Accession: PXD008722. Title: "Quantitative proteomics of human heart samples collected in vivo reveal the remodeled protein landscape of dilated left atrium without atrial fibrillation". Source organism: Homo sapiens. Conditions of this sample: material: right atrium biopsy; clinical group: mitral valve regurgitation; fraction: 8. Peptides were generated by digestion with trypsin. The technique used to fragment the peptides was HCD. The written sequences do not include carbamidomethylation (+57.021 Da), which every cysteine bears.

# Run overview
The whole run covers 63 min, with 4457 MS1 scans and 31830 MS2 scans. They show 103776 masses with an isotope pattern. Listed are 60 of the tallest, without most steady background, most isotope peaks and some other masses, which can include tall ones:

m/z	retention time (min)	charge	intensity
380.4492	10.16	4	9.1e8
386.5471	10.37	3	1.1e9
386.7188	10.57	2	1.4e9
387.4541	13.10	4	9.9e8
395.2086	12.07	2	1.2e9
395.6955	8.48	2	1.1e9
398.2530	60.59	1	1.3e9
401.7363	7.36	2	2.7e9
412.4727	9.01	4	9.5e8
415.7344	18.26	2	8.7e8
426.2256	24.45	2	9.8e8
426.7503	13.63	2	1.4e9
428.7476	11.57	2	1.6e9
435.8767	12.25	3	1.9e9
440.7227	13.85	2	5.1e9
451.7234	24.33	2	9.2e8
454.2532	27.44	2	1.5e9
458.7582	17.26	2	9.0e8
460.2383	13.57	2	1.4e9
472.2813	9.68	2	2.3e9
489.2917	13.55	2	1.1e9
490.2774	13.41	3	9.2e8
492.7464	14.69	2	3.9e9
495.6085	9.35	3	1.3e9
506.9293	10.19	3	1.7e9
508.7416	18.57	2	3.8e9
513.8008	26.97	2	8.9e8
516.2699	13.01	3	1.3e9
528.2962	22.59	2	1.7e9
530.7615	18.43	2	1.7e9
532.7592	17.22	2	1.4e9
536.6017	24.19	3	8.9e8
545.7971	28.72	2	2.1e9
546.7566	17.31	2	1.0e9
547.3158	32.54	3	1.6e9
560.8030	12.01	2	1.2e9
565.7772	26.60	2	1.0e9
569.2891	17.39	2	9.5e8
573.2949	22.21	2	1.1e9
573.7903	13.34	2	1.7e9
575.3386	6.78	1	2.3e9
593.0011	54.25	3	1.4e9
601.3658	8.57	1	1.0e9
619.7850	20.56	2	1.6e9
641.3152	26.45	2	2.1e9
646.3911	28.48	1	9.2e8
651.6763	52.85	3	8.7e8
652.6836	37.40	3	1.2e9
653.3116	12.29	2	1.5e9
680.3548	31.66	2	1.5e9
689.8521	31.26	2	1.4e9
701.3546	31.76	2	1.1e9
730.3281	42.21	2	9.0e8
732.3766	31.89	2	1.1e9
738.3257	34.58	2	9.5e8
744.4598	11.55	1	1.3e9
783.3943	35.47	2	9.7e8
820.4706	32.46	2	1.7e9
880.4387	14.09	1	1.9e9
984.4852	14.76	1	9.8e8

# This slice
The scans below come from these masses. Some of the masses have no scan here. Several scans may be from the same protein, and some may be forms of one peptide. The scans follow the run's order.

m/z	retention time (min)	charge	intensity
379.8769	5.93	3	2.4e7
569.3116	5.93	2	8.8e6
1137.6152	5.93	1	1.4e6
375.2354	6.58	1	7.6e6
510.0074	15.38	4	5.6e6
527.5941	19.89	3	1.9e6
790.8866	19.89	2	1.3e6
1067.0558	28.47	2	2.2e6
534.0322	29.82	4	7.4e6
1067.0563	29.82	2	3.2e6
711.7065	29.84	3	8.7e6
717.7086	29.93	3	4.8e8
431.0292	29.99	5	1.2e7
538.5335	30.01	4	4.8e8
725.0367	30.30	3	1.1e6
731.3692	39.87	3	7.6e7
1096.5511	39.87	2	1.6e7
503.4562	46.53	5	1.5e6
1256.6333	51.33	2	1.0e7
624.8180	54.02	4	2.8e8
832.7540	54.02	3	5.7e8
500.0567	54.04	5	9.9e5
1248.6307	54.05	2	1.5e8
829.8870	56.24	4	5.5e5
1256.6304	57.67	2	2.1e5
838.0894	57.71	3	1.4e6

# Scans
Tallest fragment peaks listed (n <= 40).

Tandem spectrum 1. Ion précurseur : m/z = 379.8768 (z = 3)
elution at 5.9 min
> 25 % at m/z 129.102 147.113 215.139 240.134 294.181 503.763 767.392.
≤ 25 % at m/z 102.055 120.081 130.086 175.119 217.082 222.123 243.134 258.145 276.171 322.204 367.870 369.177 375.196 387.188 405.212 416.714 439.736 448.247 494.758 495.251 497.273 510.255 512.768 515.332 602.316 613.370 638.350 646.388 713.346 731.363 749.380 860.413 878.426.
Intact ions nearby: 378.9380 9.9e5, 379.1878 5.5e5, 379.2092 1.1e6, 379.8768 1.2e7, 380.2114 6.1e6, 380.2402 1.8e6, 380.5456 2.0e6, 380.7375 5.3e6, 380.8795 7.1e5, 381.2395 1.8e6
Putative peptide: LEKEKSEFK 99%
Fragment assignments:
- 147.11: y_1+
- 294.18: y_2+
- 510.26: y_4+
- 638.35: y_5+
- 767.39: y_6+
- 448.25: y_7++
- 512.77: y_8++
- 243.13: b_2+
- 129.10: y_1-H2O+
- 130.09: y_1-NH3+
- 276.17: y_2-H2O+
- 405.21: y_3-H2O+
- 749.38: y_6-H2O+
- 375.20: y_6-H2O++
- 439.74: y_7-NH3++
- 503.76: y_8-H2O++
- 215.14: a_2+
- 217.08: int. SE
- 240.13: int. EK-H2O
- 258.15: int. EK
- 369.18: int. EKE-H2O
- 387.19: int. EKE
- 102.06: imm. E
- 120.08: imm. F

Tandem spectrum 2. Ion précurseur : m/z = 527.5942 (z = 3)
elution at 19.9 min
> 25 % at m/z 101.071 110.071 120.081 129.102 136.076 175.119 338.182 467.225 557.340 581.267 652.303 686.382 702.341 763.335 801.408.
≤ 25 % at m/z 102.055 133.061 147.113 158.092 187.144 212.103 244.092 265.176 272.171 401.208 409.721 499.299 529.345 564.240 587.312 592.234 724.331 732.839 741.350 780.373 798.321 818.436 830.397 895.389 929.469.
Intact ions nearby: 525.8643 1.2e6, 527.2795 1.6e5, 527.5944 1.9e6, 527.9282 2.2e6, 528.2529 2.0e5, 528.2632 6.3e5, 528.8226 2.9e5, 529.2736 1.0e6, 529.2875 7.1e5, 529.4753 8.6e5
Putative peptide: VSRTLEDQANEYR 99%
Fragment assignments:
- 175.12: y_1+
- 338.18: y_2+
- 467.23: y_3+
- 581.27: y_4+
- 652.30: y_5+
- 895.39: y_7+
- 741.35: y_12++
- 557.34: b_5+
- 686.38: b_6+
- 801.41: b_7+
- 401.21: b_7++
- 929.47: b_8+
- 158.09: y_1-NH3+
- 564.24: y_4-NH3+
- 763.34: y_6-NH3+
- 732.84: y_12-NH3++
- 529.35: a_5+
- 244.09: int. DQ
- 101.07: imm. Q
- 102.06: imm. E
- 136.08: imm. Y

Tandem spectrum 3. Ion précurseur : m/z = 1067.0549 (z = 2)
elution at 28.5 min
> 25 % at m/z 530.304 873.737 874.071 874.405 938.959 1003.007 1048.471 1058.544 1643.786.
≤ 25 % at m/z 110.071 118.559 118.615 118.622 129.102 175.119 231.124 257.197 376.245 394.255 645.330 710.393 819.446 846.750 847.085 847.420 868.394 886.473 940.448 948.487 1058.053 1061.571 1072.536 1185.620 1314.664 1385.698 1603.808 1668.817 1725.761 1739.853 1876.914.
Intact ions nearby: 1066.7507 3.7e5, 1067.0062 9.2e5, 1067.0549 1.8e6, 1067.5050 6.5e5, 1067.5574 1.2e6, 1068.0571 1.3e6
Putative peptide: KKHAD(-h2o)SVAELGEQIDNLQR 60%; else KKHADS(-h2o)VAELGEQIDNLQR 25%
The fragments leave the site open.
Fragment assignments (best match):
- 175.12: y_1+
- 530.30: y_4+
- 645.33: y_5+
- 886.47: y_7+
- 1072.54: y_9+
- 1185.62: y_10+
- 1314.66: y_11+
- 1385.70: y_12+
- 1668.82: y_15+
- 1739.85: y_16+
- 1876.91: y_17+
- 938.96: y_17++
- 1003.01: y_18++
- 257.20: b_2+
- 394.26: b_3+
- 819.45: b_8+
- 948.49: b_9+
- 1061.57: b_10+
- 1603.81: b_15+
- 376.25: b_3-H2O+
- 1058.05: prec-H2O++
- 1058.54: prec-NH3++
- 110.07: imm. H

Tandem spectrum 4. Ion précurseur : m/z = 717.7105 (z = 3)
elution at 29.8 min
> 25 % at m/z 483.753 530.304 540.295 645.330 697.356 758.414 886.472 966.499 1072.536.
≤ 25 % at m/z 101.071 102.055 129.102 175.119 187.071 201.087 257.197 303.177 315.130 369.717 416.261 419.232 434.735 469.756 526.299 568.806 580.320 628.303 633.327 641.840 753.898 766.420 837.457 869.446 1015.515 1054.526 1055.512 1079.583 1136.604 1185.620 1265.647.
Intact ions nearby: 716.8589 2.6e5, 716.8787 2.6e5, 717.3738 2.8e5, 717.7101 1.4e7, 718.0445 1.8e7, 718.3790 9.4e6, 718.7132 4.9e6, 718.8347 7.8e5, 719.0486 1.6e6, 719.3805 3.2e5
Putative peptide: KKHADSVAELGEQIDNLQR 99%
Fragment assignments:
- 175.12: y_1+
- 303.18: y_2+
- 416.26: y_3+
- 530.30: y_4+
- 645.33: y_5+
- 758.41: y_6+
- 886.47: y_7+
- 1015.52: y_8+
- 1072.54: y_9+
- 1185.62: y_10+
- 257.20: b_2+
- 129.10: b_2++
- 580.32: b_5+
- 766.42: b_7+
- 837.46: b_8+
- 419.23: b_8++
- 966.50: b_9+
- 483.75: b_9++
- 1079.58: b_10+
- 540.30: b_10++
- 1136.60: b_11+
- 568.81: b_11++
- 1265.65: b_12+
- 633.33: b_12++
- 697.36: b_13++
- 753.90: b_14++
- 628.30: y_5-NH3+
- 869.45: y_7-NH3+
- 434.74: y_7-H2O++
- 1054.53: y_9-H2O+
- 1055.51: y_9-NH3+
- 187.07: int. AD
- 201.09: int. AE
- 315.13: int. GEQ
- 101.07: imm. Q
- 102.06: imm. E

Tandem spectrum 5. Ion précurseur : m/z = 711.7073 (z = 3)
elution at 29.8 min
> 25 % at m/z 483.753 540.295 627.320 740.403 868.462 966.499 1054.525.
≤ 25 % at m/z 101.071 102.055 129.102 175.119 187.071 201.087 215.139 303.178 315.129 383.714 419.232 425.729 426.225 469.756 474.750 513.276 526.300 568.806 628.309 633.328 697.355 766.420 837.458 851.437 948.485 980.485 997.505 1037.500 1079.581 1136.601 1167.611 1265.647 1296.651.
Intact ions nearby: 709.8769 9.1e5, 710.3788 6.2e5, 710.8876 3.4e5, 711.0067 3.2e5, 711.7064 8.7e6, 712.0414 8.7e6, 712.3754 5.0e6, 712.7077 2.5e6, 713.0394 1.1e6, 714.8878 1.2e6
Against scan 4, this peptide measures about 18.01 Da lighter. The peaks in common include scan 4's b_10++, b_11+, b_11++, b_12+, b_12++, b_13++, y_1+ and y_2+. Moved by the same mass: that scan's y_5+ to 627.32, y_6+ to 740.40, y_7+ to 868.46, y_8+ to 997.51, y_9+ to 1054.53.
Putative peptide: KKHADSVAELGEQID(-h2o)NLQR 90%
Fragment assignments:
- 175.12: y_1+
- 303.18: y_2+
- 627.32: y_5+
- 740.40: y_6+
- 868.46: y_7+
- 997.51: y_8+
- 1054.53: y_9+
- 1167.61: y_10+
- 1296.65: y_11+
- 129.10: b_2++
- 766.42: b_7+
- 383.71: b_7++
- 837.46: b_8+
- 419.23: b_8++
- 966.50: b_9+
- 483.75: b_9++
- 1079.58: b_10+
- 540.30: b_10++
- 1136.60: b_11+
- 568.81: b_11++
- 1265.65: b_12+
- 633.33: b_12++
- 697.36: b_13++
- 513.28: y_4-NH3+
- 851.44: y_7-NH3+
- 425.73: y_7-H2O++
- 426.23: y_7-NH3++
- 980.49: y_8-NH3+
- 1037.50: y_9-NH3+
- 948.49: b_9-H2O+
- 474.75: b_9-H2O++
- 187.07: int. AD
- 201.09: int. AE
- 315.13: int. GEQ
- 101.07: imm. Q
- 102.06: imm. E

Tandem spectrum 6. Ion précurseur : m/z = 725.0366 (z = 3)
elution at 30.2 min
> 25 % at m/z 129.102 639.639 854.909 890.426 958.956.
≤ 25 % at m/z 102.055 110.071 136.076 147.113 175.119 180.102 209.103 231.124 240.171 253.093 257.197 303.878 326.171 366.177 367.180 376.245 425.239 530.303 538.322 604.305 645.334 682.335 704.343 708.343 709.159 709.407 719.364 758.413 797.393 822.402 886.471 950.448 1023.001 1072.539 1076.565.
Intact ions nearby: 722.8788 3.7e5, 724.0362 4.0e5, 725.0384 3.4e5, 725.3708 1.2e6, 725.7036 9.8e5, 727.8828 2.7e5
Relative to scan 4, the neutral mass is about 21.98 Da heavier. Shared peaks include scan 4's b_2+, b_2++, y_1+, y_4+, y_5+, y_6+ and y_7+. Shifted by that mass, divided by the ion's charge: that scan's b_13++ to 708.34.
Putative peptide: KKHADSVAELGEQIDNLQR + a sodium ion in place of a proton (+21.982 Da) (site open) 90%
Fragment assignments:
- 175.12: y_1+
- 530.30: y_4+
- 645.33: y_5+
- 758.41: y_6+
- 886.47: y_7+
- 604.31: y_10++
- 704.34: y_12++
- 797.39: y_14++
- 854.91: y_15++
- 890.43: y_16++
- 958.96: y_17++
- 639.64: y_17+++
- 1023.00: y_18++
- 682.34: y_18+++
- 257.20: b_2+
- 129.10: b_2++
- 708.34: b_13++
- 822.40: b_15++
- 950.45: y_17-NH3++
- 240.17: b_2-NH3+
- 376.25: b_3-H2O+
- 719.36: prec-NH3+++
- 209.10: int. HA
- 102.06: imm. E
- 110.07: imm. H

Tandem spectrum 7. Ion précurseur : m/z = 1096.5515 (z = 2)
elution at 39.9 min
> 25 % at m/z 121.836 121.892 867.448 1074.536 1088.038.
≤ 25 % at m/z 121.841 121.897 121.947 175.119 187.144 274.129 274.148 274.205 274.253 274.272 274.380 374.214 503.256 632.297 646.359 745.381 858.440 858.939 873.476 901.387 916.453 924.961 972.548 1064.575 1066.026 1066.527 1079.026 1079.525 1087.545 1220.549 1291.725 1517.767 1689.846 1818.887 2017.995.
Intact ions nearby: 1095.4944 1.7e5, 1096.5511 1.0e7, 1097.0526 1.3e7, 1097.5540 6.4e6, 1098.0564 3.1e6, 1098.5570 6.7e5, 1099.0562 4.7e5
Putative peptide: TLEDQANEYRVKLEEAQR 99%
Fragment assignments:
- 175.12: y_1+
- 374.21: y_3+
- 503.26: y_4+
- 632.30: y_5+
- 745.38: y_6+
- 873.48: y_7+
- 972.55: y_8+
- 646.36: y_10++
- 867.45: y_14++
- 924.96: y_15++
- 901.39: b_8+
- 1220.55: b_10+
- 1689.85: b_14+
- 1818.89: b_15+
- 2018.00: b_17+
- 1517.77: y_12-NH3+
- 858.44: y_14-H2O++
- 858.94: y_14-NH3++
- 916.45: y_15-NH3++
- 187.14: a_2+
- 1087.55: prec-H2O++
- 1088.04: prec-NH3++

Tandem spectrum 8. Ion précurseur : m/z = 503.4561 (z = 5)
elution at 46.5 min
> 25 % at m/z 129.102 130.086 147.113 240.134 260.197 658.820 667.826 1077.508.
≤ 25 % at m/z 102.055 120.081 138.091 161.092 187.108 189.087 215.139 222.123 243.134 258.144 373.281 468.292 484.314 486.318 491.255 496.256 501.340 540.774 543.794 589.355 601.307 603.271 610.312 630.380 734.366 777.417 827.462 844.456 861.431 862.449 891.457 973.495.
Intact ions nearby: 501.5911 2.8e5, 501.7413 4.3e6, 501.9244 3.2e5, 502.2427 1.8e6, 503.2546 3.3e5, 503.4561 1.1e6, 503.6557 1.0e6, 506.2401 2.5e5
Putative peptide: EKSEFKLELDDVTSNM(ox)EQIIK isolated at M+1 99%
Fragment assignments:
- 147.11: y_1+
- 260.20: y_2+
- 373.28: y_3+
- 501.34: y_4+
- 630.38: y_5+
- 777.42: y_6+
- 891.46: y_7+
- 258.14: b_2+
- 496.26: b_8++
- 610.31: b_10++
- 667.83: b_11++
- 129.10: y_1-H2O+
- 130.09: y_1-NH3+
- 484.31: y_4-NH3+
- 827.46: y_7-CH4SO+
- 240.13: b_2-H2O+
- 603.27: b_5-H2O+
- 844.46: b_7-H2O+
- 973.50: b_8-H2O+
- 543.79: b_9-H2O++
- 601.31: b_10-H2O++
- 658.82: b_11-H2O++
- 102.06: a_1+
- 161.09: int. TS-CO
- 189.09: int. TS
- 215.14: int. LE-CO
- 243.13: int. LE
- 120.08: imm. F

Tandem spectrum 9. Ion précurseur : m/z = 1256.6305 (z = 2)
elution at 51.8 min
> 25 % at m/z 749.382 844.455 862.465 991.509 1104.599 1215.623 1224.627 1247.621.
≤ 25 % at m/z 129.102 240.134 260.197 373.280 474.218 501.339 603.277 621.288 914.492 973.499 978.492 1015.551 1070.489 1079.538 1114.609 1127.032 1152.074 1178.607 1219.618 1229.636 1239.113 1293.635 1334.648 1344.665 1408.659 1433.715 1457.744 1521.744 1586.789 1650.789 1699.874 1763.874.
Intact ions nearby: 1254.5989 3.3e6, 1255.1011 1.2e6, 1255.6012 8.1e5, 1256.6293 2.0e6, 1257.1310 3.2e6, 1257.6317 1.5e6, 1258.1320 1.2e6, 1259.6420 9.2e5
Putative peptide: EKSEFKLELDDVTSNM(ox)EQIIK 99%
Fragment assignments:
- 260.20: y_2+
- 373.28: y_3+
- 501.34: y_4+
- 978.49: y_8+
- 1079.54: y_9+
- 1178.61: y_10+
- 1293.64: y_11+
- 1408.66: y_12+
- 1521.74: y_13+
- 1650.79: y_14+
- 1763.87: y_15+
- 474.22: b_4+
- 621.29: b_5+
- 749.38: b_6+
- 862.47: b_7+
- 991.51: b_8+
- 1104.60: b_9+
- 1219.62: b_10+
- 1334.65: b_11+
- 1433.72: b_12+
- 1070.49: b_18++
- 1127.03: b_19++
- 129.10: y_1-H2O+
- 914.49: y_8-CH4SO+
- 1114.61: y_10-CH4SO+
- 1229.64: y_11-CH4SO+
- 1344.67: y_12-CH4SO+
- 1457.74: y_13-CH4SO+
- 1586.79: y_14-CH4SO+
- 1699.87: y_15-CH4SO+
- 240.13: b_2-H2O+
- 603.28: b_5-H2O+
- 844.46: b_7-H2O+
- 973.50: b_8-H2O+
- 1224.63: prec-CH4SO++
- 1247.62: prec-H2O++

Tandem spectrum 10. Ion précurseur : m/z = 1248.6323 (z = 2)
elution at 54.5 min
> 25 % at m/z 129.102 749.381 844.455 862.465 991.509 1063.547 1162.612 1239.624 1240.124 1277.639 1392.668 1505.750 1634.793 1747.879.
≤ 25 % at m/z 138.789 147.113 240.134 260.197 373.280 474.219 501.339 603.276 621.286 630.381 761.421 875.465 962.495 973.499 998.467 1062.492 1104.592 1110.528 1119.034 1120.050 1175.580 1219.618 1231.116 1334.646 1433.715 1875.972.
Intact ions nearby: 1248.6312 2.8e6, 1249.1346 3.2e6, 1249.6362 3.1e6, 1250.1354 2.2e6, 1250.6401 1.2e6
Compared with scan 9, this peptide measures about 16.00 Da lighter. Shared peaks include that scan's b_8+, b_9+, b_10+, b_11+, b_12+, y_2+, y_3+ and y_4+. Shifted by that mass, divided by the ion's charge: that scan's b_18++ to 1062.49, b_19++ to 1119.03, y_8+ to 962.50, y_9+ to 1063.55, y_10+ to 1162.61.
Putative peptide: EKSEFKLELDDVTSNMEQIIK 99%
Fragment assignments:
- 147.11: y_1+
- 260.20: y_2+
- 373.28: y_3+
- 501.34: y_4+
- 630.38: y_5+
- 761.42: y_6+
- 875.47: y_7+
- 962.50: y_8+
- 1063.55: y_9+
- 1162.61: y_10+
- 1277.64: y_11+
- 1392.67: y_12+
- 1505.75: y_13+
- 1634.79: y_14+
- 1747.88: y_15+
- 1875.97: y_16+
- 1120.05: y_19++
- 474.22: b_4+
- 621.29: b_5+
- 749.38: b_6+
- 862.47: b_7+
- 991.51: b_8+
- 1104.59: b_9+
- 1219.62: b_10+
- 1334.65: b_11+
- 1433.72: b_12+
- 998.47: b_17++
- 1062.49: b_18++
- 1119.03: b_19++
- 1175.58: b_20++
- 129.10: y_1-H2O+
- 240.13: b_2-H2O+
- 603.28: b_5-H2O+
- 844.46: b_7-H2O+
- 973.50: b_8-H2O+
- 1110.53: b_19-NH3++
- 1239.62: prec-H2O++
- 1240.12: prec-NH3++

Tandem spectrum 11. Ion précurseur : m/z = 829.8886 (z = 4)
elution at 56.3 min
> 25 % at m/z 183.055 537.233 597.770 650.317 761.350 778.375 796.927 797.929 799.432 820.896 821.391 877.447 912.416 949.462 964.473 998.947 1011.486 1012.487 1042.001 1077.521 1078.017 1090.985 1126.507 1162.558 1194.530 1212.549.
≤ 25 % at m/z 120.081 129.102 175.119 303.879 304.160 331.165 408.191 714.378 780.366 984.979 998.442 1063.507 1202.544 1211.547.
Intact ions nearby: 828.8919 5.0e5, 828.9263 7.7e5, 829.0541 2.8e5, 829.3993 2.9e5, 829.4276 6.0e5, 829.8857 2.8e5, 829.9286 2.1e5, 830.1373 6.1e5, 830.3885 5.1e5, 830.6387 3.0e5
Putative peptide: SDLS(ph)RELEEISERLEEAGGATSVQIEM(ox)NK 45%; else S(ph)DLSRELEEISERLEEAGGATSVQIEM(ox)NK 35%
The fragments leave the site open.
Fragment assignments (best match):
- 408.19: y_3+
- 537.23: y_4+
- 650.32: y_5+
- 778.38: y_6+
- 877.45: y_7+
- 964.47: y_8+
- 998.44: b_16++
- 1090.99: b_19++
- 1126.51: b_20++
- 129.10: y_1-H2O+
- 714.38: y_6-CH4SO+
- 761.35: y_6-NH3+
- 949.46: b_16-H3PO4++
- 984.98: b_17-H3PO4++
- 1042.00: b_19-H3PO4++
- 1077.52: b_20-H3PO4++
- 1211.55: b_22-H2O++
- 998.95: b_16++ isotope
- 1078.02: b_20-H3PO4++ isotope

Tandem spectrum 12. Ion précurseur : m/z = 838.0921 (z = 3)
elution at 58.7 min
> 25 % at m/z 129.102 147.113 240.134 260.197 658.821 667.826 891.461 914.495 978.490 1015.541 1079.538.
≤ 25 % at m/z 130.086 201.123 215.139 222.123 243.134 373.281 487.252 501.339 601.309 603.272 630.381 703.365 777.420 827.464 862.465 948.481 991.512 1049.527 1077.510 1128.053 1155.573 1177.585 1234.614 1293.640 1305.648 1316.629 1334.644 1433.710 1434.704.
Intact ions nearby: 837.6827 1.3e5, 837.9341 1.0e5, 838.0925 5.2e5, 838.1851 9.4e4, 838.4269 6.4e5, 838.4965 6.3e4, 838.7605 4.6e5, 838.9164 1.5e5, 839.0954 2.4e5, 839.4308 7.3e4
Same neutral mass as scan 9, in a different charge state, but 7 min later. Shared peaks include that scan's b_11+, b_12+, y_2+, y_3+, y_4+, y_8+, y_9+ and y_11+.
Putative peptide: EKSEFKLELDDVTSNM(ox)EQIIK 99%
Fragment assignments:
- 147.11: y_1+
- 260.20: y_2+
- 373.28: y_3+
- 501.34: y_4+
- 630.38: y_5+
- 777.42: y_6+
- 891.46: y_7+
- 978.49: y_8+
- 1079.54: y_9+
- 1293.64: y_11+
- 1128.05: y_19++
- 862.47: b_7+
- 991.51: b_8+
- 1334.64: b_11+
- 667.83: b_11++
- 1433.71: b_12+
- 129.10: y_1-H2O+
- 130.09: y_1-NH3+
- 827.46: y_7-CH4SO+
- 914.50: y_8-CH4SO+
- 1015.54: y_9-CH4SO+
- 240.13: b_2-H2O+
- 603.27: b_5-H2O+
- 487.25: b_8-H2O++
- 601.31: b_10-H2O++
- 1316.63: b_11-H2O+
- 658.82: b_11-H2O++
- 201.12: int. VT
- 215.14: int. LE-CO
- 243.13: int. LE
- 1434.70: b_12+ isotope

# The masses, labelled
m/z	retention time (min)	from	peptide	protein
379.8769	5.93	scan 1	LEKEKSEFK	MYH6 (or a close relative)
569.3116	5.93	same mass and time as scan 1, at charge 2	LEKEKSEFK	MYH6 (or a close relative)
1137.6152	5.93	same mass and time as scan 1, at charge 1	LEKEKSEFK	MYH6 (or a close relative)
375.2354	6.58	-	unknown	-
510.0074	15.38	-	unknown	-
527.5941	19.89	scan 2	VSRTLEDQANEYR	MYH6
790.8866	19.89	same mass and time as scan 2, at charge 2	VSRTLEDQANEYR	MYH6
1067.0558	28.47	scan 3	KKHAD(-h2o)SVAELGEQIDNLQR (site uncertain)	MYH6 (or a close relative)
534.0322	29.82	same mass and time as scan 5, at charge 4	KKHADSVAELGEQID(-h2o)NLQR	MYH6 (or a close relative)
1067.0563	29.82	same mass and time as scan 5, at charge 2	KKHADSVAELGEQID(-h2o)NLQR	MYH6 (or a close relative)
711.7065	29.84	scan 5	KKHADSVAELGEQID(-h2o)NLQR	MYH6 (or a close relative)
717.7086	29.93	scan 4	KKHADSVAELGEQIDNLQR	MYH6 (or a close relative)
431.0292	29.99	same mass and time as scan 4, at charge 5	KKHADSVAELGEQIDNLQR	MYH6 (or a close relative)
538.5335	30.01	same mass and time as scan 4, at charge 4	KKHADSVAELGEQIDNLQR	MYH6 (or a close relative)
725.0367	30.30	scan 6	KKHADSVAELGEQIDNLQR plus a sodium ion in place of a proton (+21.982 Da), site not determined	MYH6 (or a close relative)
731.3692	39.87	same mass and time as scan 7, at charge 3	TLEDQANEYRVKLEEAQR	MYH6
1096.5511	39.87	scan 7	TLEDQANEYRVKLEEAQR	MYH6
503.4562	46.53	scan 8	EKSEFKLELDDVTSNM(ox)EQIIK isolated at M+1	MYH6 (or a close relative)
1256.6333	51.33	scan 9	EKSEFKLELDDVTSNM(ox)EQIIK	MYH6 (or a close relative)
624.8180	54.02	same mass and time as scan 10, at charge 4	EKSEFKLELDDVTSNMEQIIK	MYH6 (or a close relative)
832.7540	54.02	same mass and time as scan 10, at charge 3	EKSEFKLELDDVTSNMEQIIK	MYH6 (or a close relative)
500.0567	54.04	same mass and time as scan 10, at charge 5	EKSEFKLELDDVTSNMEQIIK	MYH6 (or a close relative)
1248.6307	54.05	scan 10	EKSEFKLELDDVTSNMEQIIK	MYH6 (or a close relative)
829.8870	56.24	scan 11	SDLS(ph)RELEEISERLEEAGGATSVQIEM(ox)NK (only a guess)	MYH6 (or a close relative), if the peptide is right
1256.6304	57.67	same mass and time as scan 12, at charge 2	EKSEFKLELDDVTSNM(ox)EQIIK	MYH6 (or a close relative)
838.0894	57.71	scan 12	EKSEFKLELDDVTSNM(ox)EQIIK	MYH6 (or a close relative)

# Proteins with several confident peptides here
- Scans 1, 2, 3, 4, 5, 6, 7, 8, 9, 10 and 12: 5 peptides of Myosin-6 (MYH6, P13533). These scans cover residues 1196-1214, 1219-1242 and 1250-1270 of its 1939 residues. 3 of the peptides could also come from a close relative. Scan 11 may belong here too.